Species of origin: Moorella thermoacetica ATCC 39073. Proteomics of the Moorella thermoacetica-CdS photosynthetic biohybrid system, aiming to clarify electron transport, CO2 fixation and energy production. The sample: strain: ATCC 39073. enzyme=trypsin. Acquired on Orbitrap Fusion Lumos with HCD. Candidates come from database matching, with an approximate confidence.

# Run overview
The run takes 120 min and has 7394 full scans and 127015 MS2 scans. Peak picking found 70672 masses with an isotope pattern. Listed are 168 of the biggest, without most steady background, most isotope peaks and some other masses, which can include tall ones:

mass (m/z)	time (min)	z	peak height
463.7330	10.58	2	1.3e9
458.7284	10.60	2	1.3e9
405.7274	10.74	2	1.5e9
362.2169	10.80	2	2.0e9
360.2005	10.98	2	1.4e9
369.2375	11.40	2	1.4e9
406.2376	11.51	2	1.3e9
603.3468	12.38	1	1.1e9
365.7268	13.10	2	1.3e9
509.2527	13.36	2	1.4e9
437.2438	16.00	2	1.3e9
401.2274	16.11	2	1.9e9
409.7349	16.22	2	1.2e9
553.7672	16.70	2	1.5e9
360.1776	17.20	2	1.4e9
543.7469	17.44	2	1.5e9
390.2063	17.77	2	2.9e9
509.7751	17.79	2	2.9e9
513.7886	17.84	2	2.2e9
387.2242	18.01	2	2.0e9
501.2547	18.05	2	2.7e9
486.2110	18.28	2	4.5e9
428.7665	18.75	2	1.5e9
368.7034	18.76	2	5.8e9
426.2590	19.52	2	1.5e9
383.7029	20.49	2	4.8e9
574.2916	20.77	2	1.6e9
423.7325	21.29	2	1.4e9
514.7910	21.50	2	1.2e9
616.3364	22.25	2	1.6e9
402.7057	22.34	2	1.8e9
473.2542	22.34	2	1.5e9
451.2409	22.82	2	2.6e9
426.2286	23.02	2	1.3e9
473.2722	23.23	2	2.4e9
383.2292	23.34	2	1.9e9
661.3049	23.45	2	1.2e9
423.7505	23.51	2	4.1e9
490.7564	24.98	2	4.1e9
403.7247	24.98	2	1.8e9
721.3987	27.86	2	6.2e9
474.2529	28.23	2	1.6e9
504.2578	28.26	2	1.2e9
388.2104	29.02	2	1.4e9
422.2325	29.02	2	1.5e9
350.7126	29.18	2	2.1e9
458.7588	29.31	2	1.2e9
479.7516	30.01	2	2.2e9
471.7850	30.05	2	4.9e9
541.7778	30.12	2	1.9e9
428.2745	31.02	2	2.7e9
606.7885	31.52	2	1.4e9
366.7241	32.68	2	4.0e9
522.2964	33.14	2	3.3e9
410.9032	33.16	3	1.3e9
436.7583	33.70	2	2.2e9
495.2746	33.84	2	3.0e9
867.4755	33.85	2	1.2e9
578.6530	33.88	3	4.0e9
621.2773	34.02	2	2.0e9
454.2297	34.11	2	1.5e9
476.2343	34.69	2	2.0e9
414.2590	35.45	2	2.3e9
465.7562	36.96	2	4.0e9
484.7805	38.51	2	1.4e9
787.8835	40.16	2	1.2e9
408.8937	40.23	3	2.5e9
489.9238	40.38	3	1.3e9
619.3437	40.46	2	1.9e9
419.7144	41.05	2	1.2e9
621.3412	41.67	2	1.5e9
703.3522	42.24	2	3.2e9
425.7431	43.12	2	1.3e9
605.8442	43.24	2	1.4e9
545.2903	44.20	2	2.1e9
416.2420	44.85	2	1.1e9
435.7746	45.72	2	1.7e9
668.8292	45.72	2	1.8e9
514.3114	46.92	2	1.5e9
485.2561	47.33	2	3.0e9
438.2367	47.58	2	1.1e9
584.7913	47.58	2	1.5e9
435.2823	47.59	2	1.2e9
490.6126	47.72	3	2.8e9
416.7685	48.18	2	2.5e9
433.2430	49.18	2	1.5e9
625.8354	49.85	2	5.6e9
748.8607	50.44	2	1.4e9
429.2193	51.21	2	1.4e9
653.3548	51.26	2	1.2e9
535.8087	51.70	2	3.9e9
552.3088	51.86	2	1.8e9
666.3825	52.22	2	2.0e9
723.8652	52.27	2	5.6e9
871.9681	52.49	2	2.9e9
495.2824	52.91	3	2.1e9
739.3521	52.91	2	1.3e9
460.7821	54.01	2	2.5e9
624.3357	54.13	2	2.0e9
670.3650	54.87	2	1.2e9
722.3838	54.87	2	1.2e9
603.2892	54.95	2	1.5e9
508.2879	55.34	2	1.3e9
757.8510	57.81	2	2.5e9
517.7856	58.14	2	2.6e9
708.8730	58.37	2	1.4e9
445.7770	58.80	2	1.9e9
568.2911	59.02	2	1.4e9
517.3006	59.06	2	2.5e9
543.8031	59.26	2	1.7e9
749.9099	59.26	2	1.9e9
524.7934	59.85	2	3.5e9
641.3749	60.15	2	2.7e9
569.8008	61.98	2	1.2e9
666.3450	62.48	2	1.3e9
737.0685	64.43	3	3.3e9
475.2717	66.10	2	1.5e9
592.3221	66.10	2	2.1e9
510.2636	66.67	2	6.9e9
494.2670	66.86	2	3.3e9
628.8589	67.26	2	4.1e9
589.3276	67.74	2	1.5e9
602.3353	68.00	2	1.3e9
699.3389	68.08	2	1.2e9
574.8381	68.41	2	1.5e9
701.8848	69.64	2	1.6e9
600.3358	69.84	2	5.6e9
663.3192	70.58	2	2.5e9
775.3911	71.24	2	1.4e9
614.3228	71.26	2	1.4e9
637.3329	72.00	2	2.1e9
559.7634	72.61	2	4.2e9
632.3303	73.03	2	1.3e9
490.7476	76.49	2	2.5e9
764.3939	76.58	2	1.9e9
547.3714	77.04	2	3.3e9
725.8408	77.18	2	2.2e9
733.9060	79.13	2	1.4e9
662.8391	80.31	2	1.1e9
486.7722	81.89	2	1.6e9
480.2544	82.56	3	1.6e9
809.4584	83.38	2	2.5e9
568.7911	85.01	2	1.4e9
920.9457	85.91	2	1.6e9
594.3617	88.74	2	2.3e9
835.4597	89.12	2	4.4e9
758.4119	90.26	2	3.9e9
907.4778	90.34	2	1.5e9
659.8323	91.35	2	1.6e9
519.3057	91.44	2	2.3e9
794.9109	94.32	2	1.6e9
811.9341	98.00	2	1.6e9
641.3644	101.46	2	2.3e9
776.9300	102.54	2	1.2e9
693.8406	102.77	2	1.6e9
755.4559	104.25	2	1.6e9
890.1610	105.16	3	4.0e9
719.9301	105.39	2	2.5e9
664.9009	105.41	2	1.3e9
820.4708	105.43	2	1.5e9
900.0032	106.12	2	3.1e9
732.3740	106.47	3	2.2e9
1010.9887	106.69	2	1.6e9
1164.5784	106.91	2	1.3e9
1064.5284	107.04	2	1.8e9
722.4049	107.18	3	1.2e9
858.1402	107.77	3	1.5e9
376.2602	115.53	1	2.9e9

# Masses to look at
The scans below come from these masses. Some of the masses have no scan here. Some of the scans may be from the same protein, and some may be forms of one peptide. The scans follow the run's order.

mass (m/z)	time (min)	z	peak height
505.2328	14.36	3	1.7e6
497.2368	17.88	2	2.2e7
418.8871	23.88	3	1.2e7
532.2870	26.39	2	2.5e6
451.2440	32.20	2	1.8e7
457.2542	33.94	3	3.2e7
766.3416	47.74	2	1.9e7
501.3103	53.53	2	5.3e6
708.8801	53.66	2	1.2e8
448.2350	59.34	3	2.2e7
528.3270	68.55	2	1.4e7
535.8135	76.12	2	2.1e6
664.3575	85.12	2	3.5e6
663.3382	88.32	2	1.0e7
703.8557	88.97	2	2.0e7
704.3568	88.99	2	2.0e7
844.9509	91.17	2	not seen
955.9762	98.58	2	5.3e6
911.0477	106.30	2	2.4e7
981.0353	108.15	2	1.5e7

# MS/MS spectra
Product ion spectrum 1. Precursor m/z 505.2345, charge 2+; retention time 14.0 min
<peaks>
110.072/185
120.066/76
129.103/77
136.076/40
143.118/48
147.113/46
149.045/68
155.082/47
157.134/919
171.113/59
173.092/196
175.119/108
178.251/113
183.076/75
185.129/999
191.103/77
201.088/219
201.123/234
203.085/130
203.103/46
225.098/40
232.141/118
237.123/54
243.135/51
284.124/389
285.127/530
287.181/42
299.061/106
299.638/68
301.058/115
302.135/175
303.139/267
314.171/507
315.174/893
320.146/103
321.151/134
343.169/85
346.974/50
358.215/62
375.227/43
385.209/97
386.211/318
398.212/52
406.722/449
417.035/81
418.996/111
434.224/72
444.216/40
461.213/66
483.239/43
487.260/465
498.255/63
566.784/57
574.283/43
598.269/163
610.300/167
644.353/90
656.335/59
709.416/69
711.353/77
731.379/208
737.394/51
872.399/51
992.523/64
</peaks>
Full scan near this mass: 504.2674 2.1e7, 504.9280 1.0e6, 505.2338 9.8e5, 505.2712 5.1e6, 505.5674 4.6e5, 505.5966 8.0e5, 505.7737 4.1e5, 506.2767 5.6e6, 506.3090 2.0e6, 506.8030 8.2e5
Best candidate: M[Oxidation]MSGGNLQR
Estimated confidence: 20%
Other possibilities: MM[Oxidation]SGGNLQR (confidence 10%); another sequence or form (confidence 70%)
The peaks do not settle the modification site.
Protein: Nucleoside ABC transporter ATP-binding protein (Moth_1952, Q2RH39), if the peptide is right
Explained peaks for the first candidate: 175.12 y1 | 644.35 y6 | 731.38 y7

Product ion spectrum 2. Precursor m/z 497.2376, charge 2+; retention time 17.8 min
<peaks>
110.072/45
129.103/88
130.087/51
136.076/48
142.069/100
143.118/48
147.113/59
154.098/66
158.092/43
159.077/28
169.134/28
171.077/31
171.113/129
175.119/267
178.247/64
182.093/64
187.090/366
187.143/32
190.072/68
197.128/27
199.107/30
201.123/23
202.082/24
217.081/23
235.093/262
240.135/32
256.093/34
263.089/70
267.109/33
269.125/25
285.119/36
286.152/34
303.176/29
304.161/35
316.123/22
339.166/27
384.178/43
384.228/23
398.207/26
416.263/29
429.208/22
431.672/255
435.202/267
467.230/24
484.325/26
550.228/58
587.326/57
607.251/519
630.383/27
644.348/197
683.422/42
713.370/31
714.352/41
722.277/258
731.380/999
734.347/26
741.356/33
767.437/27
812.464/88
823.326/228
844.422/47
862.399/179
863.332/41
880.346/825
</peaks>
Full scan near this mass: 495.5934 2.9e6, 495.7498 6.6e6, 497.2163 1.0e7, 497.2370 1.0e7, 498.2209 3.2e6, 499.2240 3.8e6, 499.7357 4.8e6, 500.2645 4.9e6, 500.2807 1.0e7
Best candidate: MMSGGNLQR
Estimated confidence: 90%
Protein: Nucleoside ABC transporter ATP-binding protein (Moth_1952, Q2RH39)
Explained peaks: 158.09 y1-NH3 | 175.12 y1 | 202.08 internal-SGG | 235.09 a2 | 263.09 b2 | 286.15 y2-NH3 | 303.18 y2 | 316.12 internal-SGGN | 416.26 y3 | 587.33 y5 | 644.35 y6 | 713.37 y7-H2O | 714.35 y7-NH3 | 731.38 y7
Likely interfering peptide: IGTDGDMER, 2+, precursor 497.22. Ions: 171.11 b2 | 304.16 y2 | 435.20 y3 | 550.23 y4 | 607.25 y5 | 722.28 y6 | 823.33 y7 | 880.35 y8

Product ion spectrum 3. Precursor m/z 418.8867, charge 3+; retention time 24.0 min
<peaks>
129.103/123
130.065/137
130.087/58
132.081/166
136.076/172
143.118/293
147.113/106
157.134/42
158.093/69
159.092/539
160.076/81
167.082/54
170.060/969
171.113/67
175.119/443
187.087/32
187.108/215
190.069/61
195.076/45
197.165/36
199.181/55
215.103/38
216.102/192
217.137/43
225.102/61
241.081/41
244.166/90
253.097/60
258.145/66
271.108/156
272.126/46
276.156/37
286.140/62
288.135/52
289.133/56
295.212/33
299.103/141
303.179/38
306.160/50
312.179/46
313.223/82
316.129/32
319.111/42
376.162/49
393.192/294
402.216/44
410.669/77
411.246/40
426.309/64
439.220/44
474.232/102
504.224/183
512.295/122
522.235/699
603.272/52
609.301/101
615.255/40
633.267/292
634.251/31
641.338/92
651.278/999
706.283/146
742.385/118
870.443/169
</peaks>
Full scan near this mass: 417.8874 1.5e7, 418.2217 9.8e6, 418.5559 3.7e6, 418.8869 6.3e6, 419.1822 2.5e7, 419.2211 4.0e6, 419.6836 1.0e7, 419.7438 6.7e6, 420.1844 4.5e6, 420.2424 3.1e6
Best candidate: GLDVGATETVHR
Estimated confidence: 99%
Protein: Nucleoside ABC transporter ATP-binding protein (Moth_1952, Q2RH39)
Explained peaks: 143.12 a2 | 158.09 y1-NH3 | 171.11 b2 | 175.12 y1 | 258.15 a3 | 286.14 b3 | 312.18 y2 | 411.25 y3 | 512.30 y4 | 641.34 y5 | 742.39 y6 | 870.44 y8

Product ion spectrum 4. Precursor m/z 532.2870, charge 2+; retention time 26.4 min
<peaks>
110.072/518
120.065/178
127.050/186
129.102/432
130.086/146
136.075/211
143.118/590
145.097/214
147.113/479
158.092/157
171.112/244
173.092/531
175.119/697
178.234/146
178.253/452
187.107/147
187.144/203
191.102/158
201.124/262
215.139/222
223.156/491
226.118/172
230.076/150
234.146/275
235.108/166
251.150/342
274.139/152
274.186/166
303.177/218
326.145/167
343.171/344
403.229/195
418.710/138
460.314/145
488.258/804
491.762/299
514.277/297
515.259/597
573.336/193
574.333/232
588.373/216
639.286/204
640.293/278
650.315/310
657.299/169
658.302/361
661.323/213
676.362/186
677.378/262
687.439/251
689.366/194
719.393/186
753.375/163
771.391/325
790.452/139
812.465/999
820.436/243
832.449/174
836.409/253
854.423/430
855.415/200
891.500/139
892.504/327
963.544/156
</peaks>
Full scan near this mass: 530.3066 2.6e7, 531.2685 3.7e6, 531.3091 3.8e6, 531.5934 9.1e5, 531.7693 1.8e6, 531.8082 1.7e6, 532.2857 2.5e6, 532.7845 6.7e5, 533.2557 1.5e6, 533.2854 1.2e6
Best candidate: unknown

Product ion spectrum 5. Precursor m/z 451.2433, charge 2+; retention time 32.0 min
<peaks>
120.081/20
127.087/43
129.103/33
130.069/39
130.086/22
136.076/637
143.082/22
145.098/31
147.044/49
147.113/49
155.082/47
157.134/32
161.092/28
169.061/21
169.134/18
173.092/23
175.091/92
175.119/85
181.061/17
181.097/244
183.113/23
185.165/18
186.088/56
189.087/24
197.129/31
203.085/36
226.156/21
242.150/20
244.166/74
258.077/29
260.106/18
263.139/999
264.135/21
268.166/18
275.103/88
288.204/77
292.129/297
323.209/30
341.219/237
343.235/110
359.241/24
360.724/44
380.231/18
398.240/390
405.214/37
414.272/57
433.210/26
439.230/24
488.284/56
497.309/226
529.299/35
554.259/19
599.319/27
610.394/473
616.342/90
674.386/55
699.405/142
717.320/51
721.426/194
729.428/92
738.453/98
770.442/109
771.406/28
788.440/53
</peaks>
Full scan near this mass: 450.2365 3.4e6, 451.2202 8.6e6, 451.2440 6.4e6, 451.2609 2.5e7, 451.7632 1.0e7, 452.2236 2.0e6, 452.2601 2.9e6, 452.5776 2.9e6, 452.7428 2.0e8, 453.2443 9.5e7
Best candidate: MAGLDAPVK
Estimated confidence: 90%
Protein: Nucleoside ABC transporter ATP-binding protein (Moth_1952, Q2RH39)
Explained peaks: 129.10 y1-H2O | 130.09 y1-NH3 | 147.11 y1 | 175.09 a2 | 203.09 b2 | 260.11 b3 | 343.24 y3 | 414.27 y4 | 529.30 y5 | 699.41 y7 | 770.44 y8
Likely interfering peptide: YQIVGPPK, 2+, precursor 451.26. Ions: 244.17 y2 | 292.13 b2 | 341.22 y3 | 398.24 y4 | 405.21 b3 | 497.31 y5 | 610.39 y6 | 738.45 y7

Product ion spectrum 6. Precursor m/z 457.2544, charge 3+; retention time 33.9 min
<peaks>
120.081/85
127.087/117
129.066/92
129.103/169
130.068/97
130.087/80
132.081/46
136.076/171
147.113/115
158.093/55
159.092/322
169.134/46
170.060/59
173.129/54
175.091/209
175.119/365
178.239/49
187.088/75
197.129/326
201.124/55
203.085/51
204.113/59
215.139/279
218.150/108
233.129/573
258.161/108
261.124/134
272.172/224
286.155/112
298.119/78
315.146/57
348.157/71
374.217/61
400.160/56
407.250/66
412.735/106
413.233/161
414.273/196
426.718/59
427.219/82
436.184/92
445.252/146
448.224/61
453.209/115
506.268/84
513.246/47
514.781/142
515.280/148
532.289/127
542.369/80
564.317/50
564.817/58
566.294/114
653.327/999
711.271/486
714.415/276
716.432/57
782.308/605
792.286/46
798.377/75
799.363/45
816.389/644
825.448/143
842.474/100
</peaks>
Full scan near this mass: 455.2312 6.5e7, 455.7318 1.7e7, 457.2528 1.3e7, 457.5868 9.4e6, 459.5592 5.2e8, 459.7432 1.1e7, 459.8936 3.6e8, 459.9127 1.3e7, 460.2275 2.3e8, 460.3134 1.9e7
Best candidate: EIVWQGDKPVAK
Estimated confidence: 99%
Protein: Nucleoside ABC transporter ATP-binding protein (Moth_1952, Q2RH39)
Explained peaks: 129.10 y1-H2O | 130.09 y1-NH3 | 147.11 y1 | 159.09 immonium W | 201.12 y2-NH3 | 215.14 a2 | 218.15 y2 | 412.74 y8-H2O^2+ | 414.27 y4 | 506.27 y9-NH3^2+ | 514.78 y9^2+ | 515.28 y9^2+ isotope | 542.37 y5 | 564.32 y10^2+ | 564.82 y10^2+ isotope | 714.42 y7 | 825.45 y8-NH3 | 842.47 y8
Likely interfering peptide: FHDIPNTVAGAAR, 3+, precursor 456.91. Ions: 175.12 y1 | 374.22 y4 | 400.16 b3 | 445.25 y5 | 513.25 b4

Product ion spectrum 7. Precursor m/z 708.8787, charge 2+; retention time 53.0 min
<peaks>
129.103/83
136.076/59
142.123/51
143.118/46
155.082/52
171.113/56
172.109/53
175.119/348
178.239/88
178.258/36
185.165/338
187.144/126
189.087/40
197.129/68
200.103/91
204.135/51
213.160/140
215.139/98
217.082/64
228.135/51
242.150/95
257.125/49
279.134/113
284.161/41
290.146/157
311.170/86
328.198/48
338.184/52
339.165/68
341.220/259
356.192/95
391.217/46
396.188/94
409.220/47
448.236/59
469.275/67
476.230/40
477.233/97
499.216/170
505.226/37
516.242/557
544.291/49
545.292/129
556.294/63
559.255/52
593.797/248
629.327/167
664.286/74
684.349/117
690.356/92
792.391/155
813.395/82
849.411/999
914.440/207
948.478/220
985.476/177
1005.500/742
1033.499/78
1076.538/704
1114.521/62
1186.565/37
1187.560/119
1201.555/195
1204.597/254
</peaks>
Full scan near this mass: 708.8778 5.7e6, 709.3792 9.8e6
Best candidate: VIQAGVGYIPEDR
Estimated confidence: 99%
Protein: Nucleoside ABC transporter ATP-binding protein (Moth_1952, Q2RH39)
Explained peaks: 136.08 immonium Y | 172.11 internal-QA-CO | 175.12 y1 | 185.17 a2 | 200.10 internal-QA | 213.16 b2 | 228.14 internal-AGV | 242.15 internal-IQ | 257.13 internal-QAG | 290.15 y2 | 341.22 b3 | 356.19 internal-QAGV | 469.28 b5 | 499.22 y4-NH3 | 516.24 y4 | 593.80 y11-H2O^2+ | 629.33 y5 | 792.39 y6 | 849.41 y7 | 948.48 y8 | 1005.50 y9 | 1076.54 y10 | 1187.56 y11-NH3 | 1204.60 y11
Likely interfering peptide: LTSEATEQFYAR, 2+, precursor 708.34. Ions: 215.14 b2 | 409.22 y3 | 684.35 y5 | 813.40 y6 | 914.44 y7 | 985.48 y8 | 1114.52 y9 | 1201.56 y10

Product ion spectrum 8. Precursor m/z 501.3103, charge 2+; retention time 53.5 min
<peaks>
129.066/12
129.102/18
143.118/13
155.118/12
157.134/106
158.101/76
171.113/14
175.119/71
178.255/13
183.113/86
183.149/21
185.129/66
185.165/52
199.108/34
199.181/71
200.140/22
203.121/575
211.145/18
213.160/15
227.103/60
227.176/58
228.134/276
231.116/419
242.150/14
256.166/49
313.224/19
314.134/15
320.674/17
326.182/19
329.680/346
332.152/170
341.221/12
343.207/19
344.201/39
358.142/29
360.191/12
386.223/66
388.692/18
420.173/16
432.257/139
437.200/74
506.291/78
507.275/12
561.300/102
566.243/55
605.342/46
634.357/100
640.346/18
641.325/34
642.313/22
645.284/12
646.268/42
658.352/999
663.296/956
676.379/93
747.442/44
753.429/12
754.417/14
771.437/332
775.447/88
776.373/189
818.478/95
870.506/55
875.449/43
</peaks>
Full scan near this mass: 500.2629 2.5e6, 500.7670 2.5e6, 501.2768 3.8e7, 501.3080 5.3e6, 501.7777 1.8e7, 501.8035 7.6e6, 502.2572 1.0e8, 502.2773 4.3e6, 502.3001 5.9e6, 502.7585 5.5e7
Best candidate: LLVAVYPAR
Estimated confidence: 90%
Protein: Nucleoside ABC transporter ATP-binding protein (Moth_1952, Q2RH39)
Explained peaks: 175.12 y1 | 199.18 a2 | 227.18 b2 | 326.18 y3-NH3 | 343.21 y3 | 605.34 y5 | 676.38 y6 | 775.45 y7
Likely interfering peptide: MVLPESLGR, 2+, precursor 501.28. Ions: 231.12 b2 | 344.20 b3 | 432.26 y4 | 561.30 y5 | 658.35 y6 | 771.44 y7 | 870.51 y8

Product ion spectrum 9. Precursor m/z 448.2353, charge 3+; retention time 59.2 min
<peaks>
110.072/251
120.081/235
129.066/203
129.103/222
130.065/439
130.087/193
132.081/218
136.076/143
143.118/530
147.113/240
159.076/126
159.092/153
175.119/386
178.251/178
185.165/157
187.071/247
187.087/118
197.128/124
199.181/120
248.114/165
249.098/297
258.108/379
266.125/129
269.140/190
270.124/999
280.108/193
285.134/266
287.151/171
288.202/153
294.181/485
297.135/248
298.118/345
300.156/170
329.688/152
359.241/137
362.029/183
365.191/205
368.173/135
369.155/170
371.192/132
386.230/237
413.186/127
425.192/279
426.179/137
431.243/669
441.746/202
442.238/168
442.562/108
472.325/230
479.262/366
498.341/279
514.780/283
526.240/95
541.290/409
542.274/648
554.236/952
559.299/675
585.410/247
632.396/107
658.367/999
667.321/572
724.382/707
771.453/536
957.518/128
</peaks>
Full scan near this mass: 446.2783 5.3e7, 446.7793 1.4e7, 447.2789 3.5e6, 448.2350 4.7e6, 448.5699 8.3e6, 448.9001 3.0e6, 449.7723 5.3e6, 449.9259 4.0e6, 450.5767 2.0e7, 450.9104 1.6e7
Best candidate: QWAGELVQHFK
Estimated confidence: 99%
Protein: Nucleoside ABC transporter ATP-binding protein (Moth_1952, Q2RH39)
Explained peaks: 110.07 immonium H | 120.08 immonium F | 129.07 internal-AG | 129.10 y1-H2O | 130.09 y1-NH3 | 147.11 y1 | 159.08 internal-GE-CO | 159.09 immonium W | 187.07 internal-GE | 258.11 internal-AGE | 266.13 internal-QH | 285.13 internal-HF | 287.15 a2 | 294.18 y2 | 297.14 b2-H2O | 298.12 b2-NH3 | 300.16 internal-GEL | 329.69 y5^2+ | 365.19 internal-VQH | 368.17 b3-H2O | 369.16 b3-NH3 | 371.19 internal-AGEL | 386.23 y6^2+ | 425.19 b4-H2O | 426.18 b4-NH3 | 431.24 y3 | 441.75 y7-H2O^2+ | 442.56 prec-NH3^3+ | 479.26 y8^2+ | 514.78 y9^2+ | 541.29 y4-H2O | 542.27 y4-NH3 | 554.24 b5-H2O | 559.30 y4 | 658.37 y5 | 667.32 b6-H2O | 771.45 y6 | 957.52 y8

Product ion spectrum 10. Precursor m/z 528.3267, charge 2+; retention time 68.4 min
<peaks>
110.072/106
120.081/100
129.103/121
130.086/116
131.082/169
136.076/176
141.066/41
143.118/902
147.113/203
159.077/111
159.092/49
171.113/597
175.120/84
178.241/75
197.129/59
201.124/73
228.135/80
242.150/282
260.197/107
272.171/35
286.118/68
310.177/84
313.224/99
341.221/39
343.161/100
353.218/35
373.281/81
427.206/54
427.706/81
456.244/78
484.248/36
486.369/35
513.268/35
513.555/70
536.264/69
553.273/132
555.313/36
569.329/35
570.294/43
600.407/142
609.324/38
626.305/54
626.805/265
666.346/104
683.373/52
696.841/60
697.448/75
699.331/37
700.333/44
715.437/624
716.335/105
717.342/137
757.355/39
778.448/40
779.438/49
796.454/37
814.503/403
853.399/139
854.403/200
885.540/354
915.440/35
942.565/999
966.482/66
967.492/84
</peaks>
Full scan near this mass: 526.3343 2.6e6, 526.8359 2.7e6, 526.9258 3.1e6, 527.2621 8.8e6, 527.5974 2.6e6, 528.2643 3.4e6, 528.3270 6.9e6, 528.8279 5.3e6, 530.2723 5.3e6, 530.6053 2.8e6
Best candidate: LGAVDNLLLK
Estimated confidence: 99%
Protein: Nucleoside ABC transporter ATP-binding protein (Moth_1952, Q2RH39)
Explained peaks: 129.10 y1-H2O | 130.09 y1-NH3 | 143.12 a2 | 147.11 y1 | 171.11 b2 | 228.14 internal-NL | 242.15 b3 | 260.20 y2 | 313.22 a4 | 341.22 b4 | 343.16 internal-DNL | 373.28 y3 | 456.24 b5 | 486.37 y4 | 570.29 b6 | 600.41 y5 | 666.35 b7-NH3 | 683.37 b7 | 715.44 y6 | 778.45 b8-H2O | 779.44 b8-NH3 | 796.45 b8 | 814.50 y7 | 885.54 y8 | 942.57 y9

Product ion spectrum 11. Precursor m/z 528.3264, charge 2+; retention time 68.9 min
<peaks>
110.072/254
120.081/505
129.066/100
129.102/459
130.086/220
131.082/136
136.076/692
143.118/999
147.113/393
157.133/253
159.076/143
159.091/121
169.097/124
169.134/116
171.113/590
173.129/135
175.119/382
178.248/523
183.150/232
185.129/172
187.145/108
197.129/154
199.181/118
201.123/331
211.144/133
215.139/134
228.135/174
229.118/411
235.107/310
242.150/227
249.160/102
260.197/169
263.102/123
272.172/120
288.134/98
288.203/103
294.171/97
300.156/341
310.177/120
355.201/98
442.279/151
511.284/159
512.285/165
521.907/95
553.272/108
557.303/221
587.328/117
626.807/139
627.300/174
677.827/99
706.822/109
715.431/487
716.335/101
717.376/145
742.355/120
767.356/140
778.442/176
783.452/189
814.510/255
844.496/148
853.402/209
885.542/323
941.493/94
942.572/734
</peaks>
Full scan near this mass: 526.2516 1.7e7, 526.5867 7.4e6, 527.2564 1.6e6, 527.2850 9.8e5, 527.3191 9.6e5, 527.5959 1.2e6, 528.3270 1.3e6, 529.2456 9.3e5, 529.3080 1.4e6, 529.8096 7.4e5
The same precursor as scan 10. Shared peaks include scan 10's b2, b3, y1, y2, y6, y7 and y8.
Best candidate: LGAVDNLLLK
Estimated confidence: 99%
Protein: Nucleoside ABC transporter ATP-binding protein (Moth_1952, Q2RH39)
Explained peaks: 129.10 y1-H2O | 130.09 y1-NH3 | 143.12 a2 | 147.11 y1 | 171.11 b2 | 228.14 internal-GAV | 242.15 b3 | 260.20 y2 | 715.43 y6 | 778.44 b8-H2O | 814.51 y7 | 885.54 y8

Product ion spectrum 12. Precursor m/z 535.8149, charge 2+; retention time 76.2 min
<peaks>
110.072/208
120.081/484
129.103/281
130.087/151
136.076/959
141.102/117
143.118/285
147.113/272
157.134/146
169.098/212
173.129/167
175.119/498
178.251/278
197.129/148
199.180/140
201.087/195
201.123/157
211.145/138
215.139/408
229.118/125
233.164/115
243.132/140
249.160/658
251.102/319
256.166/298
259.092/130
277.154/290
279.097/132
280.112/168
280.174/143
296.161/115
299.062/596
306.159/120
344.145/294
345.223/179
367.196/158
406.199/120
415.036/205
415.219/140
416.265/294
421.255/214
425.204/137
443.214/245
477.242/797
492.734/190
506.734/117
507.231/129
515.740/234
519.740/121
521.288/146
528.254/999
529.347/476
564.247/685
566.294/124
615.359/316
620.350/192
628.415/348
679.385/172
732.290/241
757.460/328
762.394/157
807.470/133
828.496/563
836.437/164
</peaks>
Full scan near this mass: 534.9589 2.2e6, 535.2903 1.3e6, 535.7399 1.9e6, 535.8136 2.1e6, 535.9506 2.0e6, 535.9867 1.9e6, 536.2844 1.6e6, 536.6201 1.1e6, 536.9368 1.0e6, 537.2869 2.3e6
Best candidate: ELAEVIAGLR
Estimated confidence: 99%
Protein: Nucleoside ABC transporter ATP-binding protein (Moth_1952, Q2RH39)
Explained peaks: 175.12 y1 | 215.14 a2 | 243.13 b2 | 296.16 b3-H2O | 345.22 y3 | 415.22 a4 | 416.27 y4 | 425.20 b4-H2O | 443.21 b4 | 529.35 y5 | 628.42 y6 | 757.46 y7 | 828.50 y8

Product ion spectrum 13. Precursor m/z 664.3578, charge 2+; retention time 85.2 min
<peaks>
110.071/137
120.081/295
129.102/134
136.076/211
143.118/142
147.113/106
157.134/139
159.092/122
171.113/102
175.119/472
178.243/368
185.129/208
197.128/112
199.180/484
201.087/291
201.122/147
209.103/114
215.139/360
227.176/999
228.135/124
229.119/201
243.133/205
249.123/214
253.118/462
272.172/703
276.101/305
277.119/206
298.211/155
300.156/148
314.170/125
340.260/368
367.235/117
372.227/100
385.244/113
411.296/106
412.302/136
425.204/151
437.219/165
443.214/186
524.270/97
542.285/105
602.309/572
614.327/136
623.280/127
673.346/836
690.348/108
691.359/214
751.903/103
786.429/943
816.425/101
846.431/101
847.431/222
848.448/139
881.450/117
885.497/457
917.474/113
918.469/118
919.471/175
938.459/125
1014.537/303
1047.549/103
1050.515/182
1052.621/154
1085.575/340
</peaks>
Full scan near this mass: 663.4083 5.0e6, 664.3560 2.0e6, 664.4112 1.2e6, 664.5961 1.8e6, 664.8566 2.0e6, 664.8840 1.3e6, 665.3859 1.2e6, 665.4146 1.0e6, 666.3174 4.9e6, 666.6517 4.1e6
Relative to scan 12, this peptide measures about 257.09 Da heavier. Recurring here: that scan's b2 and b4. Shifted by that mass: that scan's y3 to 602.31 (y5 here), y4 to 673.35 (y6 here), y5 to 786.43 (y7 here), y6 to 885.50 (y8 here), y7 to 1014.54 (y9 here).
Best candidate: ELAEVIAGLRPC[Carbamidomethyl]
Estimated confidence: 99%
Protein: Nucleoside ABC transporter ATP-binding protein (Moth_1952, Q2RH39)
Explained peaks: 215.14 a2 | 243.13 b2 | 276.10 y2 | 300.16 internal-AEV | 314.17 b3 | 425.20 b4-H2O | 443.21 b4 | 524.27 b5-H2O | 542.29 b5 | 602.31 y5 | 673.35 y6 | 786.43 y7 | 885.50 y8 | 1014.54 y9 | 1052.62 b10 | 1085.58 y10

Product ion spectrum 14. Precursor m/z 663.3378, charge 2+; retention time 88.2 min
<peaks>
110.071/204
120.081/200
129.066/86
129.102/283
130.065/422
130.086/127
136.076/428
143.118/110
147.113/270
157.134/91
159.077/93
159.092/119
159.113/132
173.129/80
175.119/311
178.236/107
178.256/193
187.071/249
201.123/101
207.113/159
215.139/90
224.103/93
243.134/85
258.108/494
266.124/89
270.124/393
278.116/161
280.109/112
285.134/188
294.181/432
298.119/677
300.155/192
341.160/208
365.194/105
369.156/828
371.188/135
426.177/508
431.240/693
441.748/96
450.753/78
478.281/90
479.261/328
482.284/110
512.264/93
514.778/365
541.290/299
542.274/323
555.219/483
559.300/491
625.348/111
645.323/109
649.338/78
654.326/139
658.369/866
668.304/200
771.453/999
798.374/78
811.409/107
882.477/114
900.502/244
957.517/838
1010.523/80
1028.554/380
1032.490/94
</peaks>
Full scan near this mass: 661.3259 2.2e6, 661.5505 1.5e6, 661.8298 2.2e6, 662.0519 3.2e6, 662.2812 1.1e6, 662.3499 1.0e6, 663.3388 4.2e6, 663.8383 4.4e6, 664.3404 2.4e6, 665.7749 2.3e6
Compared with scan 9, this peptide measures about 17.02 Da lighter. The peaks in common include that scan's y2, y3, y4, y5, y6, y8, y8^2+ and y9^2+.
Best candidate: [Gln->pyro-Glu]-QWAGELVQHFK
Estimated confidence: 99%
Protein: Nucleoside ABC transporter ATP-binding protein (Moth_1952, Q2RH39)
Explained peaks: 110.07 immonium H | 120.08 immonium F | 129.07 internal-AG | 129.10 y1-H2O | 130.09 y1-NH3 | 147.11 y1 | 159.08 internal-GE-CO | 159.09 immonium W | 187.07 internal-GE | 215.14 internal-EL-CO | 243.13 internal-EL | 258.11 internal-AGE | 266.12 internal-QH | 270.12 a2 | 280.11 b2-H2O | 285.13 internal-HF | 294.18 y2 | 298.12 b2 | 300.16 internal-GEL | 341.16 a3 | 365.19 internal-VQH | 369.16 b3 | 426.18 b4 | 431.24 y3 | 441.75 y7-H2O^2+ | 450.75 y7^2+ | 478.28 internal-LVQH | 479.26 y8^2+ | 512.26 internal-VQHF | 514.78 y9^2+ | 541.29 y4-H2O | 542.27 y4-NH3 | 555.22 b5 | 559.30 y4 | 654.33 prec-H2O^2+ | 658.37 y5 | 668.30 b6 | 771.45 y6 | 882.48 y7-H2O | 900.50 y7 | 957.52 y8 | 1028.55 y9 | 1032.49 b9

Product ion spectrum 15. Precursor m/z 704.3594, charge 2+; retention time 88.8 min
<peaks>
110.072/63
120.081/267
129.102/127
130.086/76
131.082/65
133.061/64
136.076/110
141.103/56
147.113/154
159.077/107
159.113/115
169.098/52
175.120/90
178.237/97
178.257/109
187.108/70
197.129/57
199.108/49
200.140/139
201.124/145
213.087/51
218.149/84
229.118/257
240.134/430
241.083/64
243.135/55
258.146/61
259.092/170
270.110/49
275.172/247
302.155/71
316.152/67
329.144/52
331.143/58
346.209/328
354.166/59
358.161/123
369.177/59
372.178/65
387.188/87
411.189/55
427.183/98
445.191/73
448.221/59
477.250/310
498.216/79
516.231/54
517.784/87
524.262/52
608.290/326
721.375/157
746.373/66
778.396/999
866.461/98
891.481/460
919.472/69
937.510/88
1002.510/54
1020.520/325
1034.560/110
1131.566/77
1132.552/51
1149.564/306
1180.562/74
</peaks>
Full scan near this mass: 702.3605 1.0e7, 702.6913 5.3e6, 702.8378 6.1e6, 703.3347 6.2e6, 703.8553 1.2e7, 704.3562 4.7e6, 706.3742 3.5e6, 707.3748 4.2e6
Best candidate: ASVEELGLMMAGAK isolated at M+1
Estimated confidence: 99%
Protein: Nucleoside ABC transporter ATP-binding protein (Moth_1952, Q2RH39)
Explained peaks: 129.10 y1-H2O | 130.09 y1-NH3 | 131.08 a2 | 147.11 y1 | 159.08 b2 | 159.11 internal-SV-CO | 169.10 internal-SV-H2O | 187.11 internal-SV | 200.14 y2-H2O | 201.12 y2-NH3 | 218.15 y2 | 229.12 internal-VE | 240.13 b3-H2O | 241.08 internal-EE-H2O | 243.14 internal-EL | 258.15 b3 | 259.09 internal-EE | 275.17 y3 | 302.16 internal-GLM | 316.15 internal-SVE | 331.14 internal-MAGA | 346.21 y4 | 354.17 internal-EEL-H2O | 358.16 internal-VEE | 369.18 b4-H2O | 372.18 internal-EEL | 387.19 b4 | 445.19 internal-SVEE | 477.25 y5 | 498.22 b5-H2O | 516.23 b5 | 608.29 y6 | 721.38 y7 | 778.40 y8 | 891.48 y9 | 1002.51 y10-H2O | 1020.52 y10 | 1149.56 y11

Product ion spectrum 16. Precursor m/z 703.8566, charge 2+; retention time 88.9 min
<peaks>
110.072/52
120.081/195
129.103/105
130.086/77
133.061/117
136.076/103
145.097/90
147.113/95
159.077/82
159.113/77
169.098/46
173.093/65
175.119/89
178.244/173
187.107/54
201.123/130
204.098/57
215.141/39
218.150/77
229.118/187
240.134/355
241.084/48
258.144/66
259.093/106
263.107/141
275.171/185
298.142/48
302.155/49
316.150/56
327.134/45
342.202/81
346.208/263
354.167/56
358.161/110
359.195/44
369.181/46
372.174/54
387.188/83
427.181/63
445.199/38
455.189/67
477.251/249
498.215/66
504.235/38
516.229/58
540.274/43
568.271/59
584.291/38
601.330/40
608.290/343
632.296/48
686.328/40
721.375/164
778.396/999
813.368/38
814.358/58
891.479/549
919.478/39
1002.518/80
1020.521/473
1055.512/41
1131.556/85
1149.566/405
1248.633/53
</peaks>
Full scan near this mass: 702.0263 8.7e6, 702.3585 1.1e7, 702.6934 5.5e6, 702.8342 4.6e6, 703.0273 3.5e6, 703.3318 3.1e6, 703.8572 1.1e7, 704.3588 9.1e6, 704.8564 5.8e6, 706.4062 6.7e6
Best candidate: ASVEELGLMMAGAK
Estimated confidence: 99%
Protein: Nucleoside ABC transporter ATP-binding protein (Moth_1952, Q2RH39)
Explained peaks: 129.10 y1-H2O | 130.09 y1-NH3 | 147.11 y1 | 159.08 b2 | 159.11 internal-SV-CO | 169.10 internal-SV-H2O | 187.11 internal-SV | 201.12 y2-NH3 | 218.15 y2 | 229.12 internal-VE | 240.13 b3-H2O | 241.08 internal-EE-H2O | 258.14 b3 | 259.09 internal-EE | 275.17 y3 | 298.14 internal-SVE-H2O | 302.16 internal-GLM | 316.15 internal-SVE | 346.21 y4 | 354.17 internal-EEL-H2O | 358.16 internal-VEE | 359.20 a4 | 369.18 b4-H2O | 372.17 internal-EEL | 387.19 b4 | 477.25 y5 | 498.22 b5-H2O | 516.23 b5 | 608.29 y6 | 721.38 y7 | 778.40 y8 | 891.48 y9 | 1002.52 y10-H2O | 1020.52 y10 | 1131.56 y11-H2O | 1149.57 y11 | 1248.63 y12

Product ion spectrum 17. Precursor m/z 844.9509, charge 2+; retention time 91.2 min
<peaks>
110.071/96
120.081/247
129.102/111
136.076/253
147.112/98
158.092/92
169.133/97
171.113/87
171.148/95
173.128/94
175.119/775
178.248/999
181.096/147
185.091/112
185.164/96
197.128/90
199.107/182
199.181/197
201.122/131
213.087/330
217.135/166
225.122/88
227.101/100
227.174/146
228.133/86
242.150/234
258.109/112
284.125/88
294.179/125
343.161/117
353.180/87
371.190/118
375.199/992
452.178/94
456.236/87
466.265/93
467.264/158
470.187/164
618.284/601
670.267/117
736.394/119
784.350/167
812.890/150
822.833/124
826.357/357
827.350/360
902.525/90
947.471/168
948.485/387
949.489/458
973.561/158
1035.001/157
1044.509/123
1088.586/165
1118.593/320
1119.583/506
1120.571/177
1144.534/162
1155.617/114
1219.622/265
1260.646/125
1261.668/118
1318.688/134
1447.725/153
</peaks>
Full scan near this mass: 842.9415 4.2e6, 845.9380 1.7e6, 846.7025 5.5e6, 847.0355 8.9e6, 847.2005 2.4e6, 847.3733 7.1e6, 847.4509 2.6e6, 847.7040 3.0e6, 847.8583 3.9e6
Best candidate: LQEVMDAADTITILR
Estimated confidence: 99%
Protein: Nucleoside ABC transporter ATP-binding protein (Moth_1952, Q2RH39)
Explained peaks: 158.09 y1-NH3 | 175.12 y1 | 225.12 b2-NH3 | 242.15 b2 | 353.18 b3-H2O | 371.19 b3 | 902.53 y8 | 973.56 y9 | 1088.59 y10 | 1219.62 y11 | 1318.69 y12 | 1447.73 y13

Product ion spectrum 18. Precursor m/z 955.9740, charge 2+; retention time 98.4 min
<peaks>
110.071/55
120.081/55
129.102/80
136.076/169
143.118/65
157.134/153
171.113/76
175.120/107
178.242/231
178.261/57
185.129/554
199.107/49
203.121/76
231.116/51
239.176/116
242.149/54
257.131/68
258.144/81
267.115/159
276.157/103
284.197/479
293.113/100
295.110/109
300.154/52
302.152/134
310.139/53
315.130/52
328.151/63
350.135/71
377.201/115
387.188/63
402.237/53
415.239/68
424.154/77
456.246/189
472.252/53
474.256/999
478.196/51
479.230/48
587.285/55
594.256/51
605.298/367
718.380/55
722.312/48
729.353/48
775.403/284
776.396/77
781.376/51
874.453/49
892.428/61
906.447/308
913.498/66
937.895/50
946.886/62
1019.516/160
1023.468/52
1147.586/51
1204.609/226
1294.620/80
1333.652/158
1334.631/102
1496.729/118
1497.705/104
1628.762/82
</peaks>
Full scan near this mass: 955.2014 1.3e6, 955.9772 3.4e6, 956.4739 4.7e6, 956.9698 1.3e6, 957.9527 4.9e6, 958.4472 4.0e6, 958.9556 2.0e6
Best candidate: IAVMYEGQIMGLMPTEK
Estimated confidence: 99%
Protein: Nucleoside ABC transporter ATP-binding protein (Moth_1952, Q2RH39)
Explained peaks: 129.10 y1-H2O | 136.08 immonium Y | 143.12 internal-AV-CO | 157.13 a2 | 171.11 internal-AV | 185.13 b2 | 199.11 internal-PT | 203.12 internal-VM-CO | 231.12 internal-VM | 242.15 internal-QI | 258.14 y2-H2O | 267.12 internal-MY-CO | 276.16 y2 | 284.20 b3 | 293.11 internal-YE | 295.11 internal-MY | 302.15 internal-AVM | 310.14 internal-PTE-H2O | 315.13 internal-EGQ | 328.15 internal-PTE | 350.14 internal-YEG | 377.20 y3 | 415.24 b4 | 424.15 internal-MYE | 456.25 y4-H2O | 474.26 y4 | 478.20 internal-YEGQ | 587.29 y5-H2O | 605.30 y5 | 718.38 y6 | 775.40 y7 | 892.43 b8 | 906.45 y8 | 1019.52 y9 | 1147.59 y10 | 1204.61 y11 | 1333.65 y12 | 1496.73 y13

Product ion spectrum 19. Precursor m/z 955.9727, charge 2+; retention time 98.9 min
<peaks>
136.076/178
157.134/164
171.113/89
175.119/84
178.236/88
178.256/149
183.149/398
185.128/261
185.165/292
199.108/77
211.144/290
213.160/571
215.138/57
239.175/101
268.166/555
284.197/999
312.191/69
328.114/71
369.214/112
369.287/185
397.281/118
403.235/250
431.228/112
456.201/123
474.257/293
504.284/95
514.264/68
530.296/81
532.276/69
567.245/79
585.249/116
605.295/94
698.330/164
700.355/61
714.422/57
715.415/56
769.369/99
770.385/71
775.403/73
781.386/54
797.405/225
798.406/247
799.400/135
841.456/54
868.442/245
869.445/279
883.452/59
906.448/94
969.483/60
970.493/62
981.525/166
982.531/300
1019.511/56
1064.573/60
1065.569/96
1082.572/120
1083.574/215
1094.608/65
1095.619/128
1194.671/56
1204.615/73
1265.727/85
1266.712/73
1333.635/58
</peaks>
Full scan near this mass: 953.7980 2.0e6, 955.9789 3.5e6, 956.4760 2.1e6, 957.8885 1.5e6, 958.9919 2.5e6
The same precursor as scan 18. Shared peaks include scan 18's b3, y4, y5, y7, y8, y9, y11 and y12.
Best candidate: IAVMYEGQIMGLMPTEK
Estimated confidence: 99%
Protein: Nucleoside ABC transporter ATP-binding protein (Moth_1952, Q2RH39)
Explained peaks: 136.08 immonium Y | 157.13 a2 | 185.13 b2 | 284.20 b3 | 474.26 y4 | 605.30 y5 | 775.40 y7 | 906.45 y8 | 1019.51 y9 | 1204.62 y11 | 1333.64 y12

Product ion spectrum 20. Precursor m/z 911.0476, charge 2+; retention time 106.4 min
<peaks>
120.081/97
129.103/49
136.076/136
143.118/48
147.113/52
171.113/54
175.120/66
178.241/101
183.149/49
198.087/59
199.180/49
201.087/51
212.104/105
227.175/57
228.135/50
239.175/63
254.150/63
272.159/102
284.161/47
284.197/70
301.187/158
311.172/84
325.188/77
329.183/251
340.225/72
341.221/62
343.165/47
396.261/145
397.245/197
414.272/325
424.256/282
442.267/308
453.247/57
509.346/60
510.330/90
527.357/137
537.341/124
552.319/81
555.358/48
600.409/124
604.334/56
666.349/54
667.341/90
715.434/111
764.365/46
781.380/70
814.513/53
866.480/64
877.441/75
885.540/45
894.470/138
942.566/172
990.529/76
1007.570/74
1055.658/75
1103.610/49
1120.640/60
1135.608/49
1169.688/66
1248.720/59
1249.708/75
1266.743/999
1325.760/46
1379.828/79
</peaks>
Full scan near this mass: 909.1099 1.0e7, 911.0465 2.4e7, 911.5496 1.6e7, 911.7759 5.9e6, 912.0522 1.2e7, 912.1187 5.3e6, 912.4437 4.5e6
Relative to scan 10, the neutral mass is about 765.44 Da heavier. Shared peaks include that scan's b2, y1, y5, y6, y7, y8 and y9.
Best candidate: LGTGLIPNLGAVDNLLLK
Estimated confidence: 99%
Protein: Nucleoside ABC transporter ATP-binding protein (Moth_1952, Q2RH39)
Explained peaks: 129.10 y1-H2O | 143.12 a2 | 147.11 y1 | 171.11 b2 | 199.18 internal-LI-CO | 212.10 internal-PN | 227.18 internal-LI | 228.14 internal-NL | 254.15 b3-H2O | 272.16 b3 | 284.20 internal-GLI | 301.19 a4 | 311.17 b4-H2O | 325.19 internal-IPN | 329.18 b4 | 341.22 internal-NLL | 343.17 internal-DNL | 414.27 a5 | 424.26 b5-H2O | 442.27 b5 | 453.25 internal-PNLGA | 527.36 a6 | 537.34 b6-H2O | 555.36 b6 | 600.41 y5 | 715.43 y6 | 814.51 y7 | 885.54 y8 | 942.57 y9 | 1055.66 y10 | 1169.69 y11 | 1248.72 y12-H2O | 1249.71 y12-NH3 | 1266.74 y12 | 1379.83 y13

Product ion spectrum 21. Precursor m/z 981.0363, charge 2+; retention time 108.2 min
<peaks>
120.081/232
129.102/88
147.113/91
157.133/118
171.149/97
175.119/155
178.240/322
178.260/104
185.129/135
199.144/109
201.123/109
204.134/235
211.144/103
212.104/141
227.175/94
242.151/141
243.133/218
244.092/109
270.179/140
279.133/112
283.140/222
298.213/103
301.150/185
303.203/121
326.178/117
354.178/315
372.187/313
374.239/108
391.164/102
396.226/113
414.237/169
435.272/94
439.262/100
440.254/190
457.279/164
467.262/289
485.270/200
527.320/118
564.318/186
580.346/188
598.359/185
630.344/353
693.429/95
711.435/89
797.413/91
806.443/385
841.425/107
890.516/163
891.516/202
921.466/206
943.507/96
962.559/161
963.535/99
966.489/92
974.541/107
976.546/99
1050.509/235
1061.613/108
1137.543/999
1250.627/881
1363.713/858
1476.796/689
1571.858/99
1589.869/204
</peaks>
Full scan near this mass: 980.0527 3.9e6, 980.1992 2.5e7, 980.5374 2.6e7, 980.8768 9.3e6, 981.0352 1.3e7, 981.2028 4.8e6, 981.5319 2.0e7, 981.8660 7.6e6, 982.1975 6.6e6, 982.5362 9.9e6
Best candidate: AAGTAILLISEDLEELFR
Estimated confidence: 99%
Protein: Nucleoside ABC transporter ATP-binding protein (Moth_1952, Q2RH39)
Explained peaks: 120.08 immonium F | 157.13 internal-AI-CO | 175.12 y1 | 185.13 internal-AI | 201.12 internal-IS | 227.18 internal-IL | 243.13 internal-LE | 283.14 b4-H2O | 298.21 internal-AIL | 301.15 b4 | 354.18 b5-H2O | 372.19 b5 | 435.27 y3 | 457.28 a6 | 467.26 b6-H2O | 485.27 b6 | 564.32 y4 | 580.35 b7-H2O | 598.36 b7 | 693.43 b8-H2O | 711.44 b8 | 806.44 y6 | 921.47 y7 | 1050.51 y8 | 1137.54 y9 | 1250.63 y10 | 1363.71 y11 | 1476.80 y12 | 1571.86 y13-H2O | 1589.87 y13
Likely interfering peptide: QDFSLEPPRPTLLDAVIAAGLEVMAVGK, 3+, precursor 979.87. Ions: 147.11 y1 | 204.13 y2 | 244.09 b2 | 303.20 y3 | 374.24 y4 | 391.16 b3 | 974.54 y10

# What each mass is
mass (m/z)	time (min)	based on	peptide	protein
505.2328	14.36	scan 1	M[Oxidation]MSGGNLQR (only a guess)	Nucleoside ABC transporter ATP-binding protein (Q2RH39), if the peptide is right
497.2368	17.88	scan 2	MMSGGNLQR	Nucleoside ABC transporter ATP-binding protein (Q2RH39)
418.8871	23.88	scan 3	GLDVGATETVHR	Nucleoside ABC transporter ATP-binding protein (Q2RH39)
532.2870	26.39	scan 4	unlabelled	-
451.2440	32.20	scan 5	MAGLDAPVK	Nucleoside ABC transporter ATP-binding protein (Q2RH39)
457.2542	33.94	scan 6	EIVWQGDKPVAK	Nucleoside ABC transporter ATP-binding protein (Q2RH39)
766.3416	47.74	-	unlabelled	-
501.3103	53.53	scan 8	LLVAVYPAR	Nucleoside ABC transporter ATP-binding protein (Q2RH39)
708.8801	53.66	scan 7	VIQAGVGYIPEDR	Nucleoside ABC transporter ATP-binding protein (Q2RH39)
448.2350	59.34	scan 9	QWAGELVQHFK	Nucleoside ABC transporter ATP-binding protein (Q2RH39)
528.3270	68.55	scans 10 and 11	LGAVDNLLLK	Nucleoside ABC transporter ATP-binding protein (Q2RH39)
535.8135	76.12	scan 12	ELAEVIAGLR	Nucleoside ABC transporter ATP-binding protein (Q2RH39)
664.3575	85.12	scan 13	ELAEVIAGLRPC[Carbamidomethyl]	Nucleoside ABC transporter ATP-binding protein (Q2RH39)
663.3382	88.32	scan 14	[Gln->pyro-Glu]-QWAGELVQHFK	Nucleoside ABC transporter ATP-binding protein (Q2RH39)
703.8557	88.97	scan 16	ASVEELGLMMAGAK	Nucleoside ABC transporter ATP-binding protein (Q2RH39)
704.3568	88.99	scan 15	ASVEELGLMMAGAK isolated at M+1	Nucleoside ABC transporter ATP-binding protein (Q2RH39)
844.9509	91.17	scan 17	LQEVMDAADTITILR	Nucleoside ABC transporter ATP-binding protein (Q2RH39)
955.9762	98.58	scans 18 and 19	IAVMYEGQIMGLMPTEK	Nucleoside ABC transporter ATP-binding protein (Q2RH39)
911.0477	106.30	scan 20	LGTGLIPNLGAVDNLLLK	Nucleoside ABC transporter ATP-binding protein (Q2RH39)
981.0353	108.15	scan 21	AAGTAILLISEDLEELFR	Nucleoside ABC transporter ATP-binding protein (Q2RH39)

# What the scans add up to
- Scans 2, 3, 5, 6, 7, 8, 9, 10, 11, 12, 13, 14, 15, 16, 17, 18, 19, 20 and 21: 15 peptides of Nucleoside ABC transporter ATP-binding protein (Moth_1952, Q2RH39). These scans cover residues 199-213, 239-250, 297-308, 328-358, 377-387, 390-407, 420-440, 447-464 and 469-499 of its 505 residues. Scan 1 may belong here too.